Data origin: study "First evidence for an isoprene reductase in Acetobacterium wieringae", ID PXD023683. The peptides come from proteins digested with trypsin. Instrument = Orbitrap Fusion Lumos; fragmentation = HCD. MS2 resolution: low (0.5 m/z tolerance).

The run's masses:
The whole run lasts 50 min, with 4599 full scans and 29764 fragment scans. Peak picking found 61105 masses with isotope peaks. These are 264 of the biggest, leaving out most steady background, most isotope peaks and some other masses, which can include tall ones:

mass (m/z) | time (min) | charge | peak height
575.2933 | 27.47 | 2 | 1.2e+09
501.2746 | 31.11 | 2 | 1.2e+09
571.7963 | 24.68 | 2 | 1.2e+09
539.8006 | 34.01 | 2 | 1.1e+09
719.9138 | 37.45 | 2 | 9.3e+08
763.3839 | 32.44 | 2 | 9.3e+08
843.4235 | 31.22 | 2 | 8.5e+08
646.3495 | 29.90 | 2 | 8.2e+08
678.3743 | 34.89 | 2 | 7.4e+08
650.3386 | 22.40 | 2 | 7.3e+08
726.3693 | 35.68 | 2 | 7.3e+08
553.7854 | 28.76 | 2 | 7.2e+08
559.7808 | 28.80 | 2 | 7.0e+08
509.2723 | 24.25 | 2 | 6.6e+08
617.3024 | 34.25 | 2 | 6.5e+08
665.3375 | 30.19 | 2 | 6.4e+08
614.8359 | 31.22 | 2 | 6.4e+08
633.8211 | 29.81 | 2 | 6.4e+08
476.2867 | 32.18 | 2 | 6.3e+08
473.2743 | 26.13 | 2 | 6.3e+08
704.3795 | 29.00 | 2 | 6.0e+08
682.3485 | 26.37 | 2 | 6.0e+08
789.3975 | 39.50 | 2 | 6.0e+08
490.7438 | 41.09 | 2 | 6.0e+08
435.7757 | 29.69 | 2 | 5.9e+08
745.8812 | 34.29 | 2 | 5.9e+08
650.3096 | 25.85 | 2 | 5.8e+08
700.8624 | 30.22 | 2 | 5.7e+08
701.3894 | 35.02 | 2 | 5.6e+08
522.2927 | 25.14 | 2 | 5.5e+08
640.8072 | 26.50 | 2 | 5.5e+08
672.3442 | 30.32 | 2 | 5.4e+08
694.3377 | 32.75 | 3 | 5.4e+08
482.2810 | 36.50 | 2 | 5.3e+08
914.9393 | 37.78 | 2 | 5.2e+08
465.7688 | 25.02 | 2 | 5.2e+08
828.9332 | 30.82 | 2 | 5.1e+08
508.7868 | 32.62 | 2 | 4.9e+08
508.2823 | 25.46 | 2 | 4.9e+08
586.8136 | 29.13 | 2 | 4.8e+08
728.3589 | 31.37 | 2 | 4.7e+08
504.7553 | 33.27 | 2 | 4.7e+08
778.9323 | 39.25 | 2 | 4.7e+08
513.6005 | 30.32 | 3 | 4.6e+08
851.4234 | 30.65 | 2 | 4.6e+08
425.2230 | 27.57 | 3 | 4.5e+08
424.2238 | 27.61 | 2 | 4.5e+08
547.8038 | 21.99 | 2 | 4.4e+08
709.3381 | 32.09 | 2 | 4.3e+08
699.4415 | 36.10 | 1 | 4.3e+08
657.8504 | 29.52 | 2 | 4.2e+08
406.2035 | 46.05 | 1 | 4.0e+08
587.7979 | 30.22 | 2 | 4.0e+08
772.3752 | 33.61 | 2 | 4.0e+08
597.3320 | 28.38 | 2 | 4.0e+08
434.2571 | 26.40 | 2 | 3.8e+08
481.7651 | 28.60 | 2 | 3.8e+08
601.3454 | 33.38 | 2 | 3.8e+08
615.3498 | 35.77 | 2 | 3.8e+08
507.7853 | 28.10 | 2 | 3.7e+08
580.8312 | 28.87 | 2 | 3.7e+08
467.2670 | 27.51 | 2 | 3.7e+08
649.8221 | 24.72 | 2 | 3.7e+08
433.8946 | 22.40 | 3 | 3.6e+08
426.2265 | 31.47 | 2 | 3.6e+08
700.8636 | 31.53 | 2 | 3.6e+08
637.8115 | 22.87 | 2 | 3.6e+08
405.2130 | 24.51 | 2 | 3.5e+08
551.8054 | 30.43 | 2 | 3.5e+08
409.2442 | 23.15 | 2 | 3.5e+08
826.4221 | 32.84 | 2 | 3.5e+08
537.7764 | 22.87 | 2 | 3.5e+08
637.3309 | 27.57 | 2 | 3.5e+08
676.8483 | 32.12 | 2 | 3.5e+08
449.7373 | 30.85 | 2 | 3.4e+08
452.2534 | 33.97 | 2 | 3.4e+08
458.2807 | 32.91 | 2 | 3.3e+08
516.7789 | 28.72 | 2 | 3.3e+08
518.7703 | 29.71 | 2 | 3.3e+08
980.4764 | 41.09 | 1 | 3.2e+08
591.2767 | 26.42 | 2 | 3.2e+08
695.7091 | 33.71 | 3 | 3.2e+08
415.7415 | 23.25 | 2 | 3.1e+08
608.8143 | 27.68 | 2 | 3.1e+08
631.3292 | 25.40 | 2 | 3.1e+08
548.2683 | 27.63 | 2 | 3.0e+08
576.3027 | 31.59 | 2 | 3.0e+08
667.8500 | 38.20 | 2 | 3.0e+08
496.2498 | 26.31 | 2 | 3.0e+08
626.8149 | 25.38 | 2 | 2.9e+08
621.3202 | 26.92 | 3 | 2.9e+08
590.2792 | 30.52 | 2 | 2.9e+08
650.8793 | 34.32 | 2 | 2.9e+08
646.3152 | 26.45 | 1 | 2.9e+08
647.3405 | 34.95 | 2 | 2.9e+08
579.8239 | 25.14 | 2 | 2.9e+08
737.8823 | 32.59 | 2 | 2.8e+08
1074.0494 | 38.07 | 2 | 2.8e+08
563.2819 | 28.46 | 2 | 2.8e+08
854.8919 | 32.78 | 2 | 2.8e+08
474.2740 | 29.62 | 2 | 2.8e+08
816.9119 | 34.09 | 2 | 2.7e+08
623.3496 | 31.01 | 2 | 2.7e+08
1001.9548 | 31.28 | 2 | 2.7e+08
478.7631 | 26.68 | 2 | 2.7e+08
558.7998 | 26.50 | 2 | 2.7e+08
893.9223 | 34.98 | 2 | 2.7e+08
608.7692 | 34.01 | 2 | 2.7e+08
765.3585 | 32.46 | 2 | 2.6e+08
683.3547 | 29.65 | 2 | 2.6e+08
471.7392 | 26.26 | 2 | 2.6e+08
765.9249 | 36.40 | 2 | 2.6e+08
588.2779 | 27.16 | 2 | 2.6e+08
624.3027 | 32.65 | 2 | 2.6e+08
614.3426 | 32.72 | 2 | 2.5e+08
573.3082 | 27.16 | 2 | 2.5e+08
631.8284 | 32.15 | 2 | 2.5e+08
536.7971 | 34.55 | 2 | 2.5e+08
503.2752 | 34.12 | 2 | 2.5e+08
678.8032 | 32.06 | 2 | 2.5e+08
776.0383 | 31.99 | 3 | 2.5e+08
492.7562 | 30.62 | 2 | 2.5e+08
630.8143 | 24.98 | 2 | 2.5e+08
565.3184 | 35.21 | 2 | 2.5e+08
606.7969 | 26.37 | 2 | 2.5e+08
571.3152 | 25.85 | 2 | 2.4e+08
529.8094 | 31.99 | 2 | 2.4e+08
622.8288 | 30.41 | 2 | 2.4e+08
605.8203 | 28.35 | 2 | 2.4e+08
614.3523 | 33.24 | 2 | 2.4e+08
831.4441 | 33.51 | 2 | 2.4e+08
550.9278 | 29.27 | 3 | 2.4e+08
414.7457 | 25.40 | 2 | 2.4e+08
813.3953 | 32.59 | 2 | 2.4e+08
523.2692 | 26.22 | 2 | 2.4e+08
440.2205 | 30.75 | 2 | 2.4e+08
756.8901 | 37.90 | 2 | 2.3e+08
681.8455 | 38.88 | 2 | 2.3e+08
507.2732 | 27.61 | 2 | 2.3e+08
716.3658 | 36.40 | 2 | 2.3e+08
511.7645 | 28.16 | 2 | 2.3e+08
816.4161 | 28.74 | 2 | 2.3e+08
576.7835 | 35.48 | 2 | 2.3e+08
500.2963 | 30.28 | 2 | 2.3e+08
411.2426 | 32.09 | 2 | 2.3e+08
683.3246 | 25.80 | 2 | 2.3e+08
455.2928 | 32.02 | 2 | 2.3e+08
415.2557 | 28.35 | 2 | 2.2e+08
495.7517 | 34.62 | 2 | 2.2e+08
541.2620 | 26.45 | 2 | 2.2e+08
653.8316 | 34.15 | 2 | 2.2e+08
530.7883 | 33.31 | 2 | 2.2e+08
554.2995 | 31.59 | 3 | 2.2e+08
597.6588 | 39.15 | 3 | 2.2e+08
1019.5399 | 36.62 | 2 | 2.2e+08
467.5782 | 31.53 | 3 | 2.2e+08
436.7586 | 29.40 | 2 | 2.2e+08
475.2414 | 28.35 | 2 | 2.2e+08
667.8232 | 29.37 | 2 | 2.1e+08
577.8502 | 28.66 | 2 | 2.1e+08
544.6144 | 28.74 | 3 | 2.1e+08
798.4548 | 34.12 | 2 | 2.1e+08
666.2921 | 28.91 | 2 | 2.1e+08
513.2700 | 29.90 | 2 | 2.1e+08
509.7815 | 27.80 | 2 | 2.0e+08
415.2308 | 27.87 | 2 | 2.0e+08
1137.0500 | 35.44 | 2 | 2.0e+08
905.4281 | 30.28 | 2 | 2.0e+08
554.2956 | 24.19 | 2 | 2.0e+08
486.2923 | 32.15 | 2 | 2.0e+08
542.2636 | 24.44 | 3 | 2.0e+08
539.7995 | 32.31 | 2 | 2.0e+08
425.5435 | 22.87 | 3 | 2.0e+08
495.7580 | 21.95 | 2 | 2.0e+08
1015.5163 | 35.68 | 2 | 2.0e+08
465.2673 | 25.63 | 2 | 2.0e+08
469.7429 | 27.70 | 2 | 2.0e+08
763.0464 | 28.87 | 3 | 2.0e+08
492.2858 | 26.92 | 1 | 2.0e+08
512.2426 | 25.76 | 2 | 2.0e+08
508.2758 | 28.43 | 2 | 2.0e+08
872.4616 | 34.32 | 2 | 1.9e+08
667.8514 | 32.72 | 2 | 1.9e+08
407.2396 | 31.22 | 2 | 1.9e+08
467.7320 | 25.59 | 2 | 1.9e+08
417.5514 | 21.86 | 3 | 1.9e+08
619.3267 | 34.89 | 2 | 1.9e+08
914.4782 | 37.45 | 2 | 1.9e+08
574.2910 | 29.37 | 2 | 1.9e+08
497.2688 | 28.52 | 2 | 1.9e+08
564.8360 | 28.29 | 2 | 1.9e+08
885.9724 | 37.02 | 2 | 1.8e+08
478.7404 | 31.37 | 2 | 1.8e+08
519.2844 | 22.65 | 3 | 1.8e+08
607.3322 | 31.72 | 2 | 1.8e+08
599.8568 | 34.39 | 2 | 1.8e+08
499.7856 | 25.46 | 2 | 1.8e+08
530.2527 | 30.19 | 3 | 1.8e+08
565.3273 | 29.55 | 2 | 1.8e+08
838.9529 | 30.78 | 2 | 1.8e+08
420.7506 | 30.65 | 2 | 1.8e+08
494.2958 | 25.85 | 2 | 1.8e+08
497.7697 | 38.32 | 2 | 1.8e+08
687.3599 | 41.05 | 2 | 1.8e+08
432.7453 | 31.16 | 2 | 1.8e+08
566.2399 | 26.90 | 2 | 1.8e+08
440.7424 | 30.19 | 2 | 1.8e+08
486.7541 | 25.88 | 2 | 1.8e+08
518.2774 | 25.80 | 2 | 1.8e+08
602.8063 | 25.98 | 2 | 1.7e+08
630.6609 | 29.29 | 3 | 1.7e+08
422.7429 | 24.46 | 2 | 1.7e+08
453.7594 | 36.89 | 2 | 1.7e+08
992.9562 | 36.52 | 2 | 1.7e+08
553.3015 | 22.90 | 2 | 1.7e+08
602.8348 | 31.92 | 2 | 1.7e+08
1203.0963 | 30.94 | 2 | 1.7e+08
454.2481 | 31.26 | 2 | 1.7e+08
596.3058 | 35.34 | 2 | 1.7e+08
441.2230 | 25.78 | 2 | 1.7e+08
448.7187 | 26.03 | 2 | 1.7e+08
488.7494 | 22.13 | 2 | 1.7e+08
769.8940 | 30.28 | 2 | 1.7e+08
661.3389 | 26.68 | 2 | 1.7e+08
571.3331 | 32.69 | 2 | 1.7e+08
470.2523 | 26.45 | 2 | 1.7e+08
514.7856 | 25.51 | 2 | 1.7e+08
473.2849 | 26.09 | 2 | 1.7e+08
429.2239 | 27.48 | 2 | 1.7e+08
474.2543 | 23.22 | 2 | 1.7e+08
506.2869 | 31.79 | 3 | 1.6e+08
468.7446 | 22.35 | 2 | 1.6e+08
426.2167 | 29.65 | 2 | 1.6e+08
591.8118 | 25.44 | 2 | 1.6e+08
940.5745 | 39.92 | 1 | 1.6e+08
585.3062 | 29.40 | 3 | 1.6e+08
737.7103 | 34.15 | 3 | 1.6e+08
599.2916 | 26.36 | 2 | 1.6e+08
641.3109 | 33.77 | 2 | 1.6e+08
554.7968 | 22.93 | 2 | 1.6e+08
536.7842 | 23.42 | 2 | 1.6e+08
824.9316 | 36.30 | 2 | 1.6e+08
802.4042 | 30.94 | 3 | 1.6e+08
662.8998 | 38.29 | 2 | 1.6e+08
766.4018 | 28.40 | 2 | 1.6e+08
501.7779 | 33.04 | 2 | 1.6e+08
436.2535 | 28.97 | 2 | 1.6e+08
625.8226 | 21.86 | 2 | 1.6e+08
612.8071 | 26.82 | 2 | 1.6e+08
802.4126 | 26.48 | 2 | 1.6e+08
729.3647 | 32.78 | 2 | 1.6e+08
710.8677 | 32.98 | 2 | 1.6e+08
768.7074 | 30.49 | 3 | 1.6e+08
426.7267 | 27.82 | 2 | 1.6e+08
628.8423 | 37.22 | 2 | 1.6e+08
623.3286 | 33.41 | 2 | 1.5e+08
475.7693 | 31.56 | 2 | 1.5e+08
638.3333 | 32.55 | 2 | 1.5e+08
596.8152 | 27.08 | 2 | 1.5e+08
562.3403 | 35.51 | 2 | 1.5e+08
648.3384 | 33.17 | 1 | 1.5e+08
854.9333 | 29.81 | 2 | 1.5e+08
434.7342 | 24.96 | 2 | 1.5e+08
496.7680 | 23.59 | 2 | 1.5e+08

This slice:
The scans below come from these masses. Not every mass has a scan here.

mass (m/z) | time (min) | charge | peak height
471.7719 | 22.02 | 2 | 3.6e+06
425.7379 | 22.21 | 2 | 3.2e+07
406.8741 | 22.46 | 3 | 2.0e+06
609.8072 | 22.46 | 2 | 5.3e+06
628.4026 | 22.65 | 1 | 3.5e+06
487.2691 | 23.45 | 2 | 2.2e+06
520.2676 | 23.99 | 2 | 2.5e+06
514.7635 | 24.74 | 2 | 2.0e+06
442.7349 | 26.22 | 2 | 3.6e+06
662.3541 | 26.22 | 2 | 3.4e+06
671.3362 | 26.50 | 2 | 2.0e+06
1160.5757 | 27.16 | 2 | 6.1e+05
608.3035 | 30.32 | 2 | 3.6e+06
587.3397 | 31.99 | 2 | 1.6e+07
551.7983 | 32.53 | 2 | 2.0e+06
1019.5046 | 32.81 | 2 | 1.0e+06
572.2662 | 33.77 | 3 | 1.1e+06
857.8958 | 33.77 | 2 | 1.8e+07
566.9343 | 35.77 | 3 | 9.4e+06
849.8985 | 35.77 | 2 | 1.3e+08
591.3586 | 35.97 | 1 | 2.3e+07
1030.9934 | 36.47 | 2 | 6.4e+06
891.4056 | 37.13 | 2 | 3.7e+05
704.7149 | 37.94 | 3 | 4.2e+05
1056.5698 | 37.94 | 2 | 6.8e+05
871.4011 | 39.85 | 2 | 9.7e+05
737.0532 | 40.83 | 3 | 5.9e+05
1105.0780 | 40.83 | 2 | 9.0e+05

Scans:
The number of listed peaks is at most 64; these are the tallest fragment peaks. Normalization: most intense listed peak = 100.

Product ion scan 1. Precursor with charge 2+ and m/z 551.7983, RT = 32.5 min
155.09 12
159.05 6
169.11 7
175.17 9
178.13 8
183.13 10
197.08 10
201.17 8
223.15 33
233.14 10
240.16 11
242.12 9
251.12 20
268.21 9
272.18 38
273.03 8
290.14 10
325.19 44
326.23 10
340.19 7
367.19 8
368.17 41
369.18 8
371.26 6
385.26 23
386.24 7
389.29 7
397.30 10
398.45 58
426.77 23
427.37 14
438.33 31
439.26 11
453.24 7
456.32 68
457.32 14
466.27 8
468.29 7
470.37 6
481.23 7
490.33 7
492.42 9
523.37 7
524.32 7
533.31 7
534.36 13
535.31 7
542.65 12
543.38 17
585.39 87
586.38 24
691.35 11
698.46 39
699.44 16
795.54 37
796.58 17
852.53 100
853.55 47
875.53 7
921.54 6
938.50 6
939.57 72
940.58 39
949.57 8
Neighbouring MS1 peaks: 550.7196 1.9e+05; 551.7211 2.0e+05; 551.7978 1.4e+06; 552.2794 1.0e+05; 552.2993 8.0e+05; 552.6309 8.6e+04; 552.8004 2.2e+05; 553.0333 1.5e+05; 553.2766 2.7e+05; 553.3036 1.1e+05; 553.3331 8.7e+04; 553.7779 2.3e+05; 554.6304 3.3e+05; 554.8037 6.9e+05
Peptide: YSGPLEAIPR
Probability: 0.99
Other candidates: nothing close
Assignments: 175.17 = y1, 223.15 = a2, 233.14 = b2-H2O, 251.12 = b2, 272.18 = y2, 290.14 = b3-H2O, 367.19 = y3-H2O, 385.26 = y3, 386.24 = y3 M+1, 389.29 = y7-H2O²⁺, 398.45 = y7²⁺, 426.77 = y8²⁺, 438.33 = y4-H2O, 456.32 = y4, 457.32 = y4 M+1, 470.37 = y9²⁺, 490.33 = a5, 542.65 = precursor-H2O²⁺, 585.39 = y5, 586.38 = y5 M+1, 698.46 = y6, 699.44 = y6 M+1, 795.54 = y7, 796.58 = y7 M+1, 852.53 = y8, 853.55 = y8 M+1, 921.54 = y9-H2O, 939.57 = y9, 940.58 = y9 M+1

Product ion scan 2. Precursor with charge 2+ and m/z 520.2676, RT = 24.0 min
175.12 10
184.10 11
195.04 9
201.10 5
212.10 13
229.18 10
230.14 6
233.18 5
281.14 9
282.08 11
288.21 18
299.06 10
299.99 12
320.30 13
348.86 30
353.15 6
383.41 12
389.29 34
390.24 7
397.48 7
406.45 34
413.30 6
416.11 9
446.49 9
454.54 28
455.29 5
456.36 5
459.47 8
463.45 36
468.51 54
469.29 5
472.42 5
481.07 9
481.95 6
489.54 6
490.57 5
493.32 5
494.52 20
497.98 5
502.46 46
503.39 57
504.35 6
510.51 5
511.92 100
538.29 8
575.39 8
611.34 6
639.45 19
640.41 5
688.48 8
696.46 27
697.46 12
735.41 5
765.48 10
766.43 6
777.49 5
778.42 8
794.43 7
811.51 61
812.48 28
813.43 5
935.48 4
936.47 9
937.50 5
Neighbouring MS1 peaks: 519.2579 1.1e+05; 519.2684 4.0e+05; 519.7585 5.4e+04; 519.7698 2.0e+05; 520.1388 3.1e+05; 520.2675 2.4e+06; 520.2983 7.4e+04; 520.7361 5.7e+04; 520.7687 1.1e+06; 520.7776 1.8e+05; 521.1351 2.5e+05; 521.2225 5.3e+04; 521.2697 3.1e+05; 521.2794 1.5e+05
Peptide: NNN(+0.98)GHITIR
Probability: 0.99
Other candidates: nothing close
Assignments: 175.12 = y1, 201.10 = a2, 212.10 = b2-NH3, 229.18 = b2, 288.21 = y2, 320.30 = y5²⁺, 348.86 = y6²⁺, 389.29 = y3, 390.24 = y3 M+1, 406.45 = y7²⁺, 463.45 = y8²⁺, 502.46 = y4, 538.29 = b5, 639.45 = y5, 640.41 = y5 M+1, 696.46 = y6, 697.46 = y6 M+1, 735.41 = b7-NH3, 794.43 = y7-NH3, 811.51 = y7, 812.48 = y7 M+1

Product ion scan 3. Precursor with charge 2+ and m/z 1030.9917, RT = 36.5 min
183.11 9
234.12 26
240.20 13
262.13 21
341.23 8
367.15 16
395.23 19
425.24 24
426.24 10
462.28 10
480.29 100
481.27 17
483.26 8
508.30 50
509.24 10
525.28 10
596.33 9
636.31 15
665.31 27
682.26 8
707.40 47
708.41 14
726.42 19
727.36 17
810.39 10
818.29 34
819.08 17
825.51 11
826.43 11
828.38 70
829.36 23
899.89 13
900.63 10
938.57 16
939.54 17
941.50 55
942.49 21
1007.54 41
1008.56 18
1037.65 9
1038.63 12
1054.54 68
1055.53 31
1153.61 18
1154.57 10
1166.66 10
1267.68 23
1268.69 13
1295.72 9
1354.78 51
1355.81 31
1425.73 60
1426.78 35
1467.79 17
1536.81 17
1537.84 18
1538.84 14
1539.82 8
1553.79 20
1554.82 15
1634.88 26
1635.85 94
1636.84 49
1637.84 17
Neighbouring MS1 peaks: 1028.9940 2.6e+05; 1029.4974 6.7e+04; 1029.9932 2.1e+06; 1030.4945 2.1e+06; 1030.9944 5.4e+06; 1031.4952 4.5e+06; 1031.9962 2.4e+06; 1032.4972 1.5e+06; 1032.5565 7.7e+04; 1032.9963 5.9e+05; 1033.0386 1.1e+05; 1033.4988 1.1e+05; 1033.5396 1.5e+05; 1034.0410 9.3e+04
Peptide: NFYPAGDEQ(+0.98)VLVYETTGR as its M+1 isotope
Probability: 0.60
Other candidates: nothing close
Assignments: 234.12 = a2, 262.13 = b2, 425.24 = b3, 726.42 = y6, 818.29 = y15²⁺, 825.51 = y7, 899.89 = y16²⁺, 938.57 = y8, 1037.65 = y9, 1166.66 = y10, 1295.72 = y11, 1467.79 = y13, 1635.85 = y15, 1636.84 = y15 M+1

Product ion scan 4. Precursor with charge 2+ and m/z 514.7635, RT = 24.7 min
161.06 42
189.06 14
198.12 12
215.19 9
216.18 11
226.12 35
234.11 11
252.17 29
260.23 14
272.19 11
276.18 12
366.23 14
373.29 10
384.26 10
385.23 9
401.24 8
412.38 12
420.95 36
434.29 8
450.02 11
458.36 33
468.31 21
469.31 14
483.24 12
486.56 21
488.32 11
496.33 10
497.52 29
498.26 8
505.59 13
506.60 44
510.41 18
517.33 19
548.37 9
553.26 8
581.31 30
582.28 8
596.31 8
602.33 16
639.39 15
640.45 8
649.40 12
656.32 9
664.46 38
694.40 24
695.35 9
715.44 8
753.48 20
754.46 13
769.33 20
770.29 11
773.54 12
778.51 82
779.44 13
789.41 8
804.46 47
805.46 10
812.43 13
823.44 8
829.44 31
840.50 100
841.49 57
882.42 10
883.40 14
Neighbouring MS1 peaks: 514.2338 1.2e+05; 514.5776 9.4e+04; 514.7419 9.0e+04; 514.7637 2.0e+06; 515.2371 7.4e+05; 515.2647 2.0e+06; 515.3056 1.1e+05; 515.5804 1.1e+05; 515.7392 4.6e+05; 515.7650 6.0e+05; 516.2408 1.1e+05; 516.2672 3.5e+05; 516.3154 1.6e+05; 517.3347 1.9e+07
Peptide: GMSNEHLIK
Probability: 0.99
Other candidates: nothing close
Assignments: 161.06 = a2, 189.06 = b2, 260.23 = y2, 276.18 = b3, 373.29 = y3, 420.95 = y7²⁺, 506.60 = precursor-NH3²⁺, 510.41 = y4, 639.39 = y5, 640.45 = y5 M+1, 656.32 = b6, 753.48 = y6, 769.33 = b7, 770.29 = b7 M+1, 823.44 = y7-NH3, 840.50 = y7, 841.49 = y7 M+1, 882.42 = b8

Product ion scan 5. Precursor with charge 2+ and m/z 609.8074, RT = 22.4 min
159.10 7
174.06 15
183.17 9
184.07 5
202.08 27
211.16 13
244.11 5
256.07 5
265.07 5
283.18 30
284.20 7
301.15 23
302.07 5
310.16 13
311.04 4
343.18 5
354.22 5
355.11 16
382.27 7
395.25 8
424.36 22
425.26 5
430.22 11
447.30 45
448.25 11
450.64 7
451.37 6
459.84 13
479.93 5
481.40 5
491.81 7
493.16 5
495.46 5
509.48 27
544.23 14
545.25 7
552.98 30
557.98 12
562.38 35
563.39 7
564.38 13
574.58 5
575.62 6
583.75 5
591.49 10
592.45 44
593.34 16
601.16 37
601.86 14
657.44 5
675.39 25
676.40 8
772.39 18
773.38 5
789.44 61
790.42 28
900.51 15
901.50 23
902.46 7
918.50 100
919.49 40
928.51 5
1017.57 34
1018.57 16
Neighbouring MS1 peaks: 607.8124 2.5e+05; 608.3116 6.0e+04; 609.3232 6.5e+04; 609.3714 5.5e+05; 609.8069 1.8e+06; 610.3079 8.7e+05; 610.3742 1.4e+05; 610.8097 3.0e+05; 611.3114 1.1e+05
Peptide: NSVENLDGSRK
Probability: 0.99
Other candidates: nothing close
Assignments: 174.06 = a2, 202.08 = b2, 283.18 = b3-H2O, 301.15 = b3, 395.25 = y7²⁺, 430.22 = b4, 447.30 = y4, 448.25 = y4 M+1, 459.84 = y8²⁺, 509.48 = y9²⁺, 544.23 = b5, 552.98 = y10²⁺, 562.38 = y5, 563.39 = y5 M+1, 601.16 = precursor-H2O²⁺, 675.39 = y6, 676.40 = y6 M+1, 772.39 = b7, 773.38 = b7 M+1, 789.44 = y7, 790.42 = y7 M+1, 900.51 = y8-H2O, 901.50 = y8-NH3, 902.46 = y8-NH3 M+1, 918.50 = y8, 919.49 = y8 M+1, 1017.57 = y9, 1018.57 = y9 M+1

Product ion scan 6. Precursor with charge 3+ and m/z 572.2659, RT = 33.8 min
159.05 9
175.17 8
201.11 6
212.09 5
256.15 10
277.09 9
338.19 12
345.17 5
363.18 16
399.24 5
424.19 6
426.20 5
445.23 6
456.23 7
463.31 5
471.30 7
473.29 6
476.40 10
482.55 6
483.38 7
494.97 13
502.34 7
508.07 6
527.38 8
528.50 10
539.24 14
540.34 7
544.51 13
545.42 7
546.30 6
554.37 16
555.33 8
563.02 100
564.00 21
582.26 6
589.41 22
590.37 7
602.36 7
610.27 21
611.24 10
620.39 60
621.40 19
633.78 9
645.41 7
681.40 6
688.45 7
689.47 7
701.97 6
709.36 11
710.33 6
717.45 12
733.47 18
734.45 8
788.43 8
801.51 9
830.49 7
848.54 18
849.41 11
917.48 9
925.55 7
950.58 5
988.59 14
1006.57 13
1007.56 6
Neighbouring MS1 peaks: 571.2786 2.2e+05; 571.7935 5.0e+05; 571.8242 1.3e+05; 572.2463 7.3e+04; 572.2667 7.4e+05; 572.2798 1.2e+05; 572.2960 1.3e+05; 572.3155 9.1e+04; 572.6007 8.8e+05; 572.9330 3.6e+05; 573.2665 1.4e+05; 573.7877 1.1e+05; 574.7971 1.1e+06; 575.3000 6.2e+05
Peptide: M(+15.99)EFDAVGTDLGSISEK
Probability: 0.99
Other candidates: nothing close
Assignments: 277.09 = b2, 345.17 = y3-H2O, 363.18 = y3, 424.19 = b3, 476.40 = y4, 494.97 = y10-H2O²⁺, 539.24 = b4, 544.51 = y11-H2O²⁺, 582.26 = a5, 602.36 = y6-H2O, 610.27 = b5, 611.24 = b5 M+1, 620.39 = y6, 621.40 = y6 M+1, 709.36 = b6, 710.33 = b6 M+1, 733.47 = y7, 734.45 = y7 M+1, 830.49 = y8-H2O, 848.54 = y8, 988.59 = y10-H2O, 1006.57 = y10, 1007.56 = y10 M+1

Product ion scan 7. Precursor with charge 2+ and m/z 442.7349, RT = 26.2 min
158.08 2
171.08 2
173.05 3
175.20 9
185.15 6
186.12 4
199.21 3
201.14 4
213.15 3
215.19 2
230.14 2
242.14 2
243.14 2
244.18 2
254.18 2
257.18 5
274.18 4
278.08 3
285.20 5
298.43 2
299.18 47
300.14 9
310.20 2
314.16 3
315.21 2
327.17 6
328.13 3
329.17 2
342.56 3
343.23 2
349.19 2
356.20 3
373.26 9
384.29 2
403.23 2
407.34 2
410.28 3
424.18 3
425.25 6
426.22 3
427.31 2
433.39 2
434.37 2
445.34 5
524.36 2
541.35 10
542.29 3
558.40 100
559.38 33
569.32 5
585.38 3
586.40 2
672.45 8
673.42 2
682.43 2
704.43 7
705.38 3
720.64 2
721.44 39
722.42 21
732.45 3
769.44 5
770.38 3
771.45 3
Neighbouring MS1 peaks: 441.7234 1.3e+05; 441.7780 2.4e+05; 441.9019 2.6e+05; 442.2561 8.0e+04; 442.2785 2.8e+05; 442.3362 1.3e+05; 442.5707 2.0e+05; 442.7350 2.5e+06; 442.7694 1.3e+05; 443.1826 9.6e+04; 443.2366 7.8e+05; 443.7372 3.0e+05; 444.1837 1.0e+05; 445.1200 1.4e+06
Peptide: unassigned

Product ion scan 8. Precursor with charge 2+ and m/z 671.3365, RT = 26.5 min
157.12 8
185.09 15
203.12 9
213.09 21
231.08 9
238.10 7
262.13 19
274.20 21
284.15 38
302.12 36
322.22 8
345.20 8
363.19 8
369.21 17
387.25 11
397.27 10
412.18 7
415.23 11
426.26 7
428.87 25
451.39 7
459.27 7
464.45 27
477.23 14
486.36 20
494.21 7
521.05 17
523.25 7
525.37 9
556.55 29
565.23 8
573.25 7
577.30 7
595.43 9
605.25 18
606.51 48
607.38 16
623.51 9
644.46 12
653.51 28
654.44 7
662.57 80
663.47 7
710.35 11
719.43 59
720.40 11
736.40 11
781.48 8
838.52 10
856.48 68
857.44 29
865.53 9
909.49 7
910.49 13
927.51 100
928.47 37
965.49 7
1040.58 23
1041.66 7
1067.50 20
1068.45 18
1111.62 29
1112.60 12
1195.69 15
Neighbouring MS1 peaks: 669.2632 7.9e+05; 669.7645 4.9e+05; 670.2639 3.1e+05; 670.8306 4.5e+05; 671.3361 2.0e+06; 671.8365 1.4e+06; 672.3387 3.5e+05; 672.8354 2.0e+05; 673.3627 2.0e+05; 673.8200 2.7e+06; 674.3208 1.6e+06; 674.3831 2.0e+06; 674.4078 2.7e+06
Peptide: ETAIAHLENTDK
Probability: 0.99
Other candidates: nothing close
Assignments: 203.12 = a2, 213.09 = b2-H2O, 231.08 = b2, 262.13 = y2, 274.20 = a3, 284.15 = b3-H2O, 302.12 = b3, 345.20 = y3-H2O, 363.19 = y3, 387.25 = a4, 397.27 = b4-H2O, 415.23 = b4, 428.87 = y7²⁺, 459.27 = y4-H2O, 464.45 = y8²⁺, 477.23 = y4, 486.36 = b5, 521.05 = y9²⁺, 556.55 = y10²⁺, 606.51 = y5, 607.38 = y5 M+1, 623.51 = b6, 662.57 = precursor-H2O²⁺, 719.43 = y6, 720.40 = y6 M+1, 736.40 = b7, 856.48 = y7, 857.44 = y7 M+1, 865.53 = b8, 909.49 = y8-H2O, 910.49 = y8-NH3, 927.51 = y8, 928.47 = y8 M+1, 1040.58 = y9, 1041.66 = y9 M+1, 1111.62 = y10, 1112.60 = y10 M+1, 1195.69 = b11 or y11-NH3

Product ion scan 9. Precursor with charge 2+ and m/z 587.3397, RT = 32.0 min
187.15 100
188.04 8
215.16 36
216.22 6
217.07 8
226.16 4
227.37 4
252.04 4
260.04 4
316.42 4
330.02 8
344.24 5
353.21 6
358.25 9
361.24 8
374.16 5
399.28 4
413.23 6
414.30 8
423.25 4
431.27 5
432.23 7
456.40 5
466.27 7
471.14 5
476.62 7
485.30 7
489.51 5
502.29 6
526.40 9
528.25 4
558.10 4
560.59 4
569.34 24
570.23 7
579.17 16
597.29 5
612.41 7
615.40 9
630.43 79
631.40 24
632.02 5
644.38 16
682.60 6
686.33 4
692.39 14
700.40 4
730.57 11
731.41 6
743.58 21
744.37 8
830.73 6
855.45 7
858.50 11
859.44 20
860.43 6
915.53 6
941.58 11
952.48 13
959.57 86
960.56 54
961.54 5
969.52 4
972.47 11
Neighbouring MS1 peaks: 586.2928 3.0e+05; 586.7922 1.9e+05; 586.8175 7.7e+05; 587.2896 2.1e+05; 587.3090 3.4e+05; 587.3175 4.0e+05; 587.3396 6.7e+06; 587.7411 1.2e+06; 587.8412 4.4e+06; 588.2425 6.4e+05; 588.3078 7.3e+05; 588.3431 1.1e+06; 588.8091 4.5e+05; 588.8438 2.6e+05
Peptide: TITDIPTATLK
Probability: 0.99
Other candidates: nothing close
Assignments: 187.15 = a2, 215.16 = b2, 344.24 = y3-NH3, 361.24 = y3, 413.23 = b4-H2O, 414.30 = y4-H2O, 431.27 = b4, 432.23 = y4, 526.40 = b5-H2O, 579.17 = precursor-NH3²⁺, 612.41 = y6-H2O, 630.43 = y6, 631.40 = y6 M+1, 743.58 = y7, 858.50 = y8, 941.58 = y9-H2O, 959.57 = y9, 960.56 = y9 M+1

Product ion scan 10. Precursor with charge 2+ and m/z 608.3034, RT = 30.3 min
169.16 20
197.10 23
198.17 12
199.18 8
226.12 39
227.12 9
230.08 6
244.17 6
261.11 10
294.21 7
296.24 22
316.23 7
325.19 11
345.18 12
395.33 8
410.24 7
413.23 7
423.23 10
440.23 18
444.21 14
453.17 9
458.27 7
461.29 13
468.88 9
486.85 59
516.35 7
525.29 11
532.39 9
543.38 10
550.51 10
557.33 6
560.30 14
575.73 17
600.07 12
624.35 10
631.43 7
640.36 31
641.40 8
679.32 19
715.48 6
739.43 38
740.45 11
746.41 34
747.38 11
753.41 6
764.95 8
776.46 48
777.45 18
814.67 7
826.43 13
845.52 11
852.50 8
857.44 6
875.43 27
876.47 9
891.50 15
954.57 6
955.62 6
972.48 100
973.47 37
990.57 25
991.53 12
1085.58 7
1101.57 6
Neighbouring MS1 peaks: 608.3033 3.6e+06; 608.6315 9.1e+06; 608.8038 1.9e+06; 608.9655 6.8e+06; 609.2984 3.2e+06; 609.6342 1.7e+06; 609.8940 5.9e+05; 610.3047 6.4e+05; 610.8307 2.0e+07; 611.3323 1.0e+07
Peptide: PQVDPFAAENK
Probability: 0.99
Other candidates: nothing close
Assignments: 226.12 = b2, 244.17 = y2-NH3, 261.11 = y2, 325.19 = b3, 423.23 = b4-NH3, 440.23 = b4, 444.21 = y4-NH3, 461.29 = y4, 486.85 = y9-H2O²⁺, 532.39 = y5, 679.32 = y6, 776.46 = y7, 777.45 = y7 M+1, 826.43 = b8, 891.50 = y8, 990.57 = y9, 991.53 = y9 M+1, 1101.57 = y10-NH3

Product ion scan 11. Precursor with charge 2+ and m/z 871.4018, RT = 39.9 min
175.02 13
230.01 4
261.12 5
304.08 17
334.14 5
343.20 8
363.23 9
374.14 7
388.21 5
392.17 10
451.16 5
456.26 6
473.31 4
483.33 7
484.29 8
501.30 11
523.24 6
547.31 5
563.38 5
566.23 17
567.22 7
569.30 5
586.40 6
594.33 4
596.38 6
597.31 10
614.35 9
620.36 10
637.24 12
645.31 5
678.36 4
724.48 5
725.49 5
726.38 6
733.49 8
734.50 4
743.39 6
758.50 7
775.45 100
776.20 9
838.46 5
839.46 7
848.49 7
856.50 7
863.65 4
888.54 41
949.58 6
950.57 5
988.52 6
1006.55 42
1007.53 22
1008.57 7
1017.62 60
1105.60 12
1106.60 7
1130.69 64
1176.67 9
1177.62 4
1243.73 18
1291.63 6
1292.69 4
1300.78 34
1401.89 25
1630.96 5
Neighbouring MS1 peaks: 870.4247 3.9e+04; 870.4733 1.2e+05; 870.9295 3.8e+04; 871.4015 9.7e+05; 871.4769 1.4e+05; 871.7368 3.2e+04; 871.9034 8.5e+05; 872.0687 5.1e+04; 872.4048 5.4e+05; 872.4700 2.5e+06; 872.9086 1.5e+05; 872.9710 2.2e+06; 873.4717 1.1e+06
Against scan 6, this peptide measures about 27.01 Da heavier. Shared peaks include that scan's y3, y6, y7, y8 and y10. Shifted by that mass: scan 6's b2 to 304.08, b3 to 451.16, b4 to 566.23, b5 to 637.24.
Peptide: (+43.01)-MEFDAVGTDLGSISEK
Probability: 0.90
Other candidates: nothing close
Assignments: 175.02 = b1, 304.08 = b2, 363.23 = y3, 451.16 = b3, 563.38 = y5, 566.23 = b4, 567.22 = b4 M+1, 620.36 = y6, 637.24 = b5, 733.49 = y7, 734.50 = y7 M+1, 775.45 = y15-H2O²⁺ or b7-H2O, 848.49 = y8, 949.58 = y9, 950.57 = y9 M+1, 988.52 = y10-H2O, 1006.55 = y10, 1007.53 = y10 M+1, 1105.60 = y11, 1106.60 = y11 M+1, 1176.67 = y12, 1177.62 = y12 M+1, 1291.63 = y13, 1292.69 = y13 M+1

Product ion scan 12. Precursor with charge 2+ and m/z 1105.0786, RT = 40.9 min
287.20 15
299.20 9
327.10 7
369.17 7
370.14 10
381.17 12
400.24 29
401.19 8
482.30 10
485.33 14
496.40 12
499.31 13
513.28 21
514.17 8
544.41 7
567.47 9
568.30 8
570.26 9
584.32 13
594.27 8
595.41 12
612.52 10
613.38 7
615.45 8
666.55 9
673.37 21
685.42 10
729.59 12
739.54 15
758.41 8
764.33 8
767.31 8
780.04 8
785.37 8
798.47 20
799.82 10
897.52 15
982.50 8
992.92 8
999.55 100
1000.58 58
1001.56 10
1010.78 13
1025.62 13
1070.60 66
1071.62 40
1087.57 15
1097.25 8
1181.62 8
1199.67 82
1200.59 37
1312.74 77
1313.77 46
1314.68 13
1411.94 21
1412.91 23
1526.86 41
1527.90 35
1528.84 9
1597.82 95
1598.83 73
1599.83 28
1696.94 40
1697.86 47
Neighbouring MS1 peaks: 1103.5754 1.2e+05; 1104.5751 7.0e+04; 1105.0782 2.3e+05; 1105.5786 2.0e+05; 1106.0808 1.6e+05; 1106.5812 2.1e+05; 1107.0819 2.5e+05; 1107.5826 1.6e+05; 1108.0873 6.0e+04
Peptide: ITANLVADVLEAPNDEANLAR
Probability: 0.99
Other candidates: nothing close
Assignments: 400.24 = b4, 401.19 = b4 M+1, 485.33 = a5, 496.40 = b5-NH3, 513.28 = b5, 514.17 = b5 M+1, 544.41 = y5, 595.41 = b6-NH3, 612.52 = b6, 666.55 = b7-NH3, 673.37 = y6, 798.47 = b8, 897.52 = b9, 982.50 = y9-NH3, 999.55 = y9, 1000.58 = y9 M+1, 1010.78 = b10, 1070.60 = y10, 1071.62 = y10 M+1, 1181.62 = y11-H2O, 1199.67 = y11, 1200.59 = y11 M+1, 1312.74 = y12, 1313.77 = y12 M+1, 1411.94 = y13, 1412.91 = y13 M+1, 1526.86 = y14, 1527.90 = y14 M+1, 1597.82 = y15, 1598.83 = y15 M+1, 1696.94 = y16, 1697.86 = y16 M+1

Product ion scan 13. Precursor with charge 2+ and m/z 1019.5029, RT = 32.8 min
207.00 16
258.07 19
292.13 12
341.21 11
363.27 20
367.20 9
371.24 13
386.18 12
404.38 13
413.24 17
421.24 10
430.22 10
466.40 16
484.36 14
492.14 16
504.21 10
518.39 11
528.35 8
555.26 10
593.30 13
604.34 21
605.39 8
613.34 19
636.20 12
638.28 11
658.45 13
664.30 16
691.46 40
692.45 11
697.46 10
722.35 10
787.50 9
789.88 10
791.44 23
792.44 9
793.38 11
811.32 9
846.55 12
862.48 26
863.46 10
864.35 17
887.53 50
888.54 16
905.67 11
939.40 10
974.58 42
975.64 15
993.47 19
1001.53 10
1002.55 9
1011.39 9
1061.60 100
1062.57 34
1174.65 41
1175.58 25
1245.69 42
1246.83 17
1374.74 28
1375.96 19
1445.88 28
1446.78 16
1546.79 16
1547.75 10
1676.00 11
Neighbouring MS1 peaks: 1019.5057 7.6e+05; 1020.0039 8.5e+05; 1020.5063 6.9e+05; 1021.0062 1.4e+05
Peptide: AYQETAEAISSPVSSLEQK
Probability: 0.99
Other candidates: nothing close
Assignments: 363.27 = b3, 386.18 = y3-H2O, 404.38 = y3, 492.14 = b4, 593.30 = b5, 604.34 = y5, 605.39 = y5 M+1, 664.30 = b6, 691.46 = y6, 692.45 = y6 M+1, 793.38 = b7, 864.35 = b8, 887.53 = y8, 888.54 = y8 M+1, 974.58 = y9, 975.64 = y9 M+1, 1061.60 = y10, 1062.57 = y10 M+1, 1174.65 = y11, 1175.58 = y11 M+1, 1245.69 = y12, 1246.83 = y12 M+1, 1374.74 = y13, 1445.88 = y14, 1446.78 = y14 M+1, 1546.79 = y15, 1547.75 = y15 M+1, 1676.00 = y16

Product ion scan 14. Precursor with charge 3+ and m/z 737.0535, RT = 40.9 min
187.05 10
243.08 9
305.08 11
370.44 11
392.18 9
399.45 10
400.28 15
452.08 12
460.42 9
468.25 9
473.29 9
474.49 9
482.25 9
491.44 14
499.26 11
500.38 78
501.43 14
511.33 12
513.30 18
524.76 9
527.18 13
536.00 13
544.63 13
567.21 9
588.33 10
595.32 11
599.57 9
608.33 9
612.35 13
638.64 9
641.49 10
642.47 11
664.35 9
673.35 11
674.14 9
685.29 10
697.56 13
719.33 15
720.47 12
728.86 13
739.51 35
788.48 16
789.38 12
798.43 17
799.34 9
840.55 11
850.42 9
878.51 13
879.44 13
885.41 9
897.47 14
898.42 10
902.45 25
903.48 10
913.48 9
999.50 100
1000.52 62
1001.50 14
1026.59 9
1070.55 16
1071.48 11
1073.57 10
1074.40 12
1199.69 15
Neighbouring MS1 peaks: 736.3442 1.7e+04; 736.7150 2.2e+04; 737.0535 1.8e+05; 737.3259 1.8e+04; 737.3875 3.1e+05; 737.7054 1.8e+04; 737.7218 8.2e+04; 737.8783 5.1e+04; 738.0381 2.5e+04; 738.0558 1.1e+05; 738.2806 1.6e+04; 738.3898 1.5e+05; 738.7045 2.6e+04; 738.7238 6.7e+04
The same neutral mass as scan 12, in a different charge state and at about the same time. Shared peaks include that scan's b5, b6, b8, b9, y6, y9, y10 and y11.
Peptide: ITANLVADVLEAPNDEANLAR
Probability: 0.99
Other candidates: nothing close
Assignments: 400.28 = b4, 473.29 = y4, 500.38 = y9²⁺, 513.30 = b5, 536.00 = y10²⁺, 595.32 = b6-NH3, 612.35 = b6, 673.35 = y6, 788.48 = y7, 798.43 = b8, 885.41 = y8-NH3, 897.47 = b9, 902.45 = y8, 903.48 = y8 M+1, 999.50 = y9, 1000.52 = y9 M+1, 1070.55 = y10, 1071.48 = y10 M+1, 1199.69 = y11

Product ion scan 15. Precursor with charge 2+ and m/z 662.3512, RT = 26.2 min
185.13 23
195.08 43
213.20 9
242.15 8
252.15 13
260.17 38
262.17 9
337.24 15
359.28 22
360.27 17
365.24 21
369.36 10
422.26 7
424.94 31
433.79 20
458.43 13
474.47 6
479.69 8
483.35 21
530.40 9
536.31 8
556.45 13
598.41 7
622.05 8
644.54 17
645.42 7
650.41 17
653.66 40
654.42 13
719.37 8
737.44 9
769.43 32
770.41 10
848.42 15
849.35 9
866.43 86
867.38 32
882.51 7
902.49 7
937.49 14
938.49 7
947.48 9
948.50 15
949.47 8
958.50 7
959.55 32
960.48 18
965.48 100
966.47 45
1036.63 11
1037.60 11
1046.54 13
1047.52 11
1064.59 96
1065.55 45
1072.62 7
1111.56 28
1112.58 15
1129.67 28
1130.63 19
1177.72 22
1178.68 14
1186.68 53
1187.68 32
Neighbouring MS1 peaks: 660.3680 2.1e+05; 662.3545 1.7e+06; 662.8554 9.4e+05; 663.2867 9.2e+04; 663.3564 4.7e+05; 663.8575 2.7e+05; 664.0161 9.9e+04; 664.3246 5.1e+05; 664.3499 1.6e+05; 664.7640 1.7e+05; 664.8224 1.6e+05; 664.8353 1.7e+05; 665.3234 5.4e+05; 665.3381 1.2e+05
Peptide: HGGIGNNSEVVIK
Probability: 0.99
Other candidates: nothing close
Assignments: 195.08 = b2, 242.15 = y2-H2O, 252.15 = b3, 260.17 = y2, 337.24 = a4, 359.28 = y3, 365.24 = b4, 369.36 = b8²⁺, 422.26 = b5, 433.79 = b9²⁺, 458.43 = y4, 483.35 = b10²⁺, 536.31 = b6, 650.41 = b7, 653.66 = precursor-H2O²⁺, 719.37 = b8-H2O, 737.44 = b8, 848.42 = b9-H2O, 866.43 = b9, 867.38 = b9 M+1, 902.49 = y8, 937.49 = a10, 947.48 = b10-H2O, 948.50 = b10-NH3, 949.47 = b10-NH3 M+1, 959.55 = y9, 960.48 = y9 M+1, 965.48 = b10, 966.47 = b10 M+1, 1046.54 = b11-H2O, 1064.59 = b11, 1065.55 = b11 M+1, 1072.62 = y10, 1129.67 = y11, 1130.63 = y11 M+1, 1177.72 = b12, 1178.68 = b12 M+1, 1186.68 = y12, 1187.68 = y12 M+1

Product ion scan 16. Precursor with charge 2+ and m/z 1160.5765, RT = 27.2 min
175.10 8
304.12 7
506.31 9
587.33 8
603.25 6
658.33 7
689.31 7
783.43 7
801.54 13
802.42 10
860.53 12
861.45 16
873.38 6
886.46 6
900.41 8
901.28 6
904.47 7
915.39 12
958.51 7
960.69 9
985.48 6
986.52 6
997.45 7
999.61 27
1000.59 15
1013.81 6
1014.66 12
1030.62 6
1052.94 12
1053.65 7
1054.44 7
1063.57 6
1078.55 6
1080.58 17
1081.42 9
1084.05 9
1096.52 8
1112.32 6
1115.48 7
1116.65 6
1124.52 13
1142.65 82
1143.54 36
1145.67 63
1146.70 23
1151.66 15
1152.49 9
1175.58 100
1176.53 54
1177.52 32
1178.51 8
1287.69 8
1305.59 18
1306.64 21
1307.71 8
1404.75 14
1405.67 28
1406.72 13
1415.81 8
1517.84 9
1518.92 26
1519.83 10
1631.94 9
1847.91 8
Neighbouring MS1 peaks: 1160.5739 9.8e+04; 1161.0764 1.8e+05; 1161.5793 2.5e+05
Peptide: unknown

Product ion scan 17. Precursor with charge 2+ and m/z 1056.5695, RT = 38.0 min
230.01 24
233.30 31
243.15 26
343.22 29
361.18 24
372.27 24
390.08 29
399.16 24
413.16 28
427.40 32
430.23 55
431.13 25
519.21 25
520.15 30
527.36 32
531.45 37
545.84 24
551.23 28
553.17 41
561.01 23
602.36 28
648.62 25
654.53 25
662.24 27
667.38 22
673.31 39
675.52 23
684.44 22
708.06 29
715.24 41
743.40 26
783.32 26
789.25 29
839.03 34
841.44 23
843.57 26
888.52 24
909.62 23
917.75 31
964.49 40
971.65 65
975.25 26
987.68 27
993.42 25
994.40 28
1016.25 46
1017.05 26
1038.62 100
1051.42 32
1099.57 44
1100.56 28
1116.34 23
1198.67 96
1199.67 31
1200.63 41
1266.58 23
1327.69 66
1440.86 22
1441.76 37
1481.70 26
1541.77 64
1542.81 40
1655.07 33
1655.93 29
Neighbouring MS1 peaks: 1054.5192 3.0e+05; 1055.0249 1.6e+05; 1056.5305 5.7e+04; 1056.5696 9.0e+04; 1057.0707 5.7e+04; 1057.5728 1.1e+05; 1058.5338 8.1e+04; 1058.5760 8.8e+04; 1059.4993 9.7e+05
Peptide: LEGSALTLEVQQQLGDGVVR
Probability: 0.99
Other candidates: nothing close
Assignments: 243.15 = b2, 413.16 = y4-NH3, 430.23 = y4, 602.36 = y6, 715.24 = y7, 843.57 = y8, 971.65 = y9, 1099.57 = y10, 1100.56 = y10 M+1, 1198.67 = y11, 1199.67 = y11 M+1, 1327.69 = y12, 1440.86 = y13, 1541.77 = y14, 1542.81 = y14 M+1, 1655.07 = y15, 1655.93 = y15 M+1

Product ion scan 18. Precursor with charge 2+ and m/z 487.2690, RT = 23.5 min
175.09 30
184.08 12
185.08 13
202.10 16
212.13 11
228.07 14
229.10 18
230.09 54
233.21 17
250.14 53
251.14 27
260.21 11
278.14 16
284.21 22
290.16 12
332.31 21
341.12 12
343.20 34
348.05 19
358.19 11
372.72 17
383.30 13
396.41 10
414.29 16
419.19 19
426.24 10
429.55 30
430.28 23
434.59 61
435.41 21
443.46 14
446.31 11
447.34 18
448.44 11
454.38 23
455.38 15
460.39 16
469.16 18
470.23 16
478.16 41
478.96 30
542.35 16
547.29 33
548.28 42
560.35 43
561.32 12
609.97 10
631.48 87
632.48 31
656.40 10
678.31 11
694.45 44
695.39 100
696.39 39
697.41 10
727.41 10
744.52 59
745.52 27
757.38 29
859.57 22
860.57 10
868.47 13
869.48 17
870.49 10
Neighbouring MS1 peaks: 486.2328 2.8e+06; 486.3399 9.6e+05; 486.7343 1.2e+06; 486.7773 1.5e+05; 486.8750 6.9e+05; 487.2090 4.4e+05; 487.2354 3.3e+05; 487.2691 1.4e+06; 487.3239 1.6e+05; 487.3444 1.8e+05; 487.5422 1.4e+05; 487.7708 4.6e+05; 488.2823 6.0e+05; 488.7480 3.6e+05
Peptide: NDLAIDGKK
Probability: 0.95
Other candidates: nothing close
Assignments: 202.10 = a2, 212.13 = b2-H2O, 230.09 = b2, 332.31 = y3, 343.20 = b3, 414.29 = b4, 430.28 = y4-NH3 or y8²⁺, 447.34 = y4, 478.16 = precursor-H2O²⁺, 542.35 = y5-H2O, 560.35 = y5, 561.32 = y5 M+1, 631.48 = y6, 632.48 = y6 M+1, 744.52 = y7, 745.52 = y7 M+1, 859.57 = y8, 860.57 = y8 M+1

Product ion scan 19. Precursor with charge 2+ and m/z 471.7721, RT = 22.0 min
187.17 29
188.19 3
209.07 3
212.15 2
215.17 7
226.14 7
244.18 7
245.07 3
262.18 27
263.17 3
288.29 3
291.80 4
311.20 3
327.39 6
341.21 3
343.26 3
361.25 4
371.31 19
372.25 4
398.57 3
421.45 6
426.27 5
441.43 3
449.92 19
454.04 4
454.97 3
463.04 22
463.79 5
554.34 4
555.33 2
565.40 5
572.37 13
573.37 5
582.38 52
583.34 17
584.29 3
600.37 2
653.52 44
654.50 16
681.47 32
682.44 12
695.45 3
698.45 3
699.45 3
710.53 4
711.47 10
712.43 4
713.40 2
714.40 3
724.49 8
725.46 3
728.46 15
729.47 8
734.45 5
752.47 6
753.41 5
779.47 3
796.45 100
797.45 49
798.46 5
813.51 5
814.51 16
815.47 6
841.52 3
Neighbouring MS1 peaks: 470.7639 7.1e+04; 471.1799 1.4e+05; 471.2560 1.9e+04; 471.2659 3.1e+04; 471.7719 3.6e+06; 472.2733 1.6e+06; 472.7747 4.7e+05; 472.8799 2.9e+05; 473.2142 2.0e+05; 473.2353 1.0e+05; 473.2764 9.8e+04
Peptide: TIRPNVDK
Probability: 0.99
Other candidates: nothing close
Assignments: 187.17 = a2, 215.17 = b2, 244.18 = y2-H2O, 262.18 = y2, 361.25 = y3, 371.31 = b3, 372.25 = b3 M+1, 463.04 = precursor-H2O²⁺, 565.40 = b5-NH3, 572.37 = y5, 573.37 = y5 M+1, 582.38 = b5, 583.34 = b5 M+1, 681.47 = b6, 682.44 = b6 M+1, 710.53 = y6-H2O, 711.47 = y6-NH3, 712.43 = y6-NH3 M+1, 728.46 = y6, 729.47 = y6 M+1, 779.47 = b7-NH3, 796.45 = b7, 797.45 = b7 M+1, 841.52 = y7

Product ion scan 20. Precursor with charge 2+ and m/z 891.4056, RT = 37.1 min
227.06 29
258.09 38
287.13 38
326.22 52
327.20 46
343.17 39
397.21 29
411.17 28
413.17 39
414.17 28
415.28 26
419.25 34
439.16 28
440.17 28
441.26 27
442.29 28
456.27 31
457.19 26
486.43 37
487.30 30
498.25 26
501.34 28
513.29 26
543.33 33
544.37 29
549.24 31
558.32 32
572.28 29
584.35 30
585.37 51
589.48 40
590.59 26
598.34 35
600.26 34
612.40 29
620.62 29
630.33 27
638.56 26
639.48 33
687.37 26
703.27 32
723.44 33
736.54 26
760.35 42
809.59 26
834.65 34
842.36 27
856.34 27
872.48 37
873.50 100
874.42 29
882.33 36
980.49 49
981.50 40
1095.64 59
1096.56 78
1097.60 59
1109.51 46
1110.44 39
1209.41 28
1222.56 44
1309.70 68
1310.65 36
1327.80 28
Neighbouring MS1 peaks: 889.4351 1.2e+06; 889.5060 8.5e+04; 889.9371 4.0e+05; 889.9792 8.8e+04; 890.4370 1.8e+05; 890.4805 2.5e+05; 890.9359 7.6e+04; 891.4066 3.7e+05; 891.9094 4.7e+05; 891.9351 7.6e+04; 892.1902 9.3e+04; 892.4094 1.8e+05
Peptide: AGENTSLEDEFEALEK
Probability: 0.99
Other candidates: nothing close
Assignments: 258.09 = b3, 442.29 = y4-H2O, 572.28 = y5-NH3, 589.48 = y5, 736.54 = y6, 882.33 = precursor-H2O²⁺, 980.49 = y8, 1109.51 = y9, 1110.44 = y9 M+1, 1222.56 = y10, 1309.70 = y11, 1310.65 = y11 M+1

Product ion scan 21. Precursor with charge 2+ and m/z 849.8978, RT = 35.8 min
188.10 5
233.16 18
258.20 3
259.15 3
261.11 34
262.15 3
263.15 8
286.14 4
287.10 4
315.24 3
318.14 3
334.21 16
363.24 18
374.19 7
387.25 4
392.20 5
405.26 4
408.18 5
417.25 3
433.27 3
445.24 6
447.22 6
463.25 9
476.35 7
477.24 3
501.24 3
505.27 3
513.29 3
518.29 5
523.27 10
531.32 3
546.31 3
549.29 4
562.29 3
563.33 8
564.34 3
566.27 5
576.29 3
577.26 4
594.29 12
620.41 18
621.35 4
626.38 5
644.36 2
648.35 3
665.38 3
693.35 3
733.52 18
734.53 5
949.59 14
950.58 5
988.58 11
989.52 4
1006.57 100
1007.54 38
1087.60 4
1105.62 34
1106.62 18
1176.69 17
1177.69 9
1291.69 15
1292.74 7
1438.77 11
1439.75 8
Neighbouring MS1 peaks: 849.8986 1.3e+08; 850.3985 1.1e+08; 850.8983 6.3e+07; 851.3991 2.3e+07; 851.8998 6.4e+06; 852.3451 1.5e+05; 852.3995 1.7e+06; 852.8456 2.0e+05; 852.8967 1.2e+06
Relative to scan 6, the neutral mass is about 15.99 Da lighter. The peaks in common include that scan's y3, y4, y6, y7 and y10. Shifted by that mass: that scan's b2 to 261.11, b3 to 408.18, b4 to 523.27, b5 to 594.29, b6 to 693.35.
Peptide: MEFDAVGTDLGSISEK
Probability: 0.99
Other candidates: nothing close
Assignments: 233.16 = a2, 258.20 = y2-H2O, 259.15 = y2-NH3, 261.11 = b2, 363.24 = y3, 408.18 = b3, 476.35 = y4, 477.24 = y4 M+1, 505.27 = b4-H2O, 523.27 = b4, 546.31 = y5-NH3, 563.33 = y5, 564.34 = y5 M+1, 566.27 = a5, 576.29 = b5-H2O, 577.26 = b5-NH3, 594.29 = b5, 620.41 = y6, 621.35 = y6 M+1, 665.38 = a6, 693.35 = b6, 733.52 = y7, 734.53 = y7 M+1, 949.59 = y9, 950.58 = y9 M+1, 988.58 = y10-H2O, 1006.57 = y10, 1007.54 = y10 M+1, 1087.60 = y11-H2O, 1105.62 = y11, 1106.62 = y11 M+1, 1176.69 = y12, 1177.69 = y12 M+1, 1291.69 = y13, 1292.74 = y13 M+1, 1438.77 = y14, 1439.75 = y14 M+1

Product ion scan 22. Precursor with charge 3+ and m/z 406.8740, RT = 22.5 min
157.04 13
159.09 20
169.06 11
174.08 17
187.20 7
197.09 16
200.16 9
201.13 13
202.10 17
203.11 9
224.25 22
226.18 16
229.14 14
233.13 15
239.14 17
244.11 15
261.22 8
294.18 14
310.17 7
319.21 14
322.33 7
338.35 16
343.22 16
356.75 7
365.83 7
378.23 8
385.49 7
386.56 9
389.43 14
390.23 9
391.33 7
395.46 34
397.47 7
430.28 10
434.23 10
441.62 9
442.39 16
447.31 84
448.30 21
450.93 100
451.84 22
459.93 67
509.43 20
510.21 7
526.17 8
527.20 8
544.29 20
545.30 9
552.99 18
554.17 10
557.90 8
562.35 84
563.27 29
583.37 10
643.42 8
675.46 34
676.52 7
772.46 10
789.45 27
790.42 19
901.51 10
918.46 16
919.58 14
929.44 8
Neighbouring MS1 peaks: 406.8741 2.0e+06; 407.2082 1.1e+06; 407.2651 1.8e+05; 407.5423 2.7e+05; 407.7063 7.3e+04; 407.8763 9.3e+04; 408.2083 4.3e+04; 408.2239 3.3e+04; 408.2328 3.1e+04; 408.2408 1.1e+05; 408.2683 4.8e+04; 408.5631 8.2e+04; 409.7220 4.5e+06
The same neutral mass as scan 5, in a different charge state and at about the same time. Recurring here: that scan's y5, y6, y7, y7²⁺, y8, y8²⁺, y9²⁺ and y10²⁺.
Peptide: NSVENLDGSRK
Probability: 0.99
Other candidates: nothing close
Assignments: 174.08 = a2, 202.10 = b2, 224.25 = y4²⁺, 226.18 = y6³⁺, 338.35 = y6²⁺, 390.23 = y3, 395.46 = y7²⁺, 430.28 = b4 or y4-NH3, 447.31 = y4, 448.30 = y4 M+1, 450.93 = y8-H2O²⁺, 459.93 = y8²⁺, 509.43 = y9²⁺, 526.17 = b5-H2O, 544.29 = b5, 545.30 = b5 M+1, 552.99 = y10²⁺, 562.35 = y5, 563.27 = y5 M+1, 675.46 = y6, 676.52 = y6 M+1, 772.46 = b7 or y7-NH3, 789.45 = y7, 901.51 = y8-NH3, 918.46 = y8

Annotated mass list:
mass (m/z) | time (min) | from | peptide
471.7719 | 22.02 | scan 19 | TIRPNVDK
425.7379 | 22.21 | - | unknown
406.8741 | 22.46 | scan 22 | NSVENLDGSRK
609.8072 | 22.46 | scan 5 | NSVENLDGSRK
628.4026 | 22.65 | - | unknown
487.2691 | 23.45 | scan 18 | NDLAIDGKK
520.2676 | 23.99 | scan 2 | NNN(+0.98)GHITIR
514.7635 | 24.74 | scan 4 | GMSNEHLIK
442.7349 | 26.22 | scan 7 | unknown
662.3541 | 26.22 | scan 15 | HGGIGNNSEVVIK
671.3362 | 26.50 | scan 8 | ETAIAHLENTDK
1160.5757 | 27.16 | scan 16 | unknown
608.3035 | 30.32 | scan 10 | PQVDPFAAENK
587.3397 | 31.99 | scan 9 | TITDIPTATLK
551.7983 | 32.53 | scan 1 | YSGPLEAIPR
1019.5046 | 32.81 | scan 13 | AYQETAEAISSPVSSLEQK
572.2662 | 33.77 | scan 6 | M(+15.99)EFDAVGTDLGSISEK
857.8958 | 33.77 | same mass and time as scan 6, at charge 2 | M(+15.99)EFDAVGTDLGSISEK
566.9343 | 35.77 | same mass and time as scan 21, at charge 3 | MEFDAVGTDLGSISEK
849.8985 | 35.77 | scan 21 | MEFDAVGTDLGSISEK
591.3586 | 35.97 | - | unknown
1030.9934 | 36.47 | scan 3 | NFYPAGDEQ(+0.98)VLVYETTGR as its M+1 isotope (uncertain)
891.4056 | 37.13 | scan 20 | AGENTSLEDEFEALEK
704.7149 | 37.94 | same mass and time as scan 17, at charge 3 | LEGSALTLEVQQQLGDGVVR
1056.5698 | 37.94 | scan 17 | LEGSALTLEVQQQLGDGVVR
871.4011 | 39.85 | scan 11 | (+43.01)-MEFDAVGTDLGSISEK
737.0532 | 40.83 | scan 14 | ITANLVADVLEAPNDEANLAR
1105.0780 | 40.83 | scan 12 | ITANLVADVLEAPNDEANLAR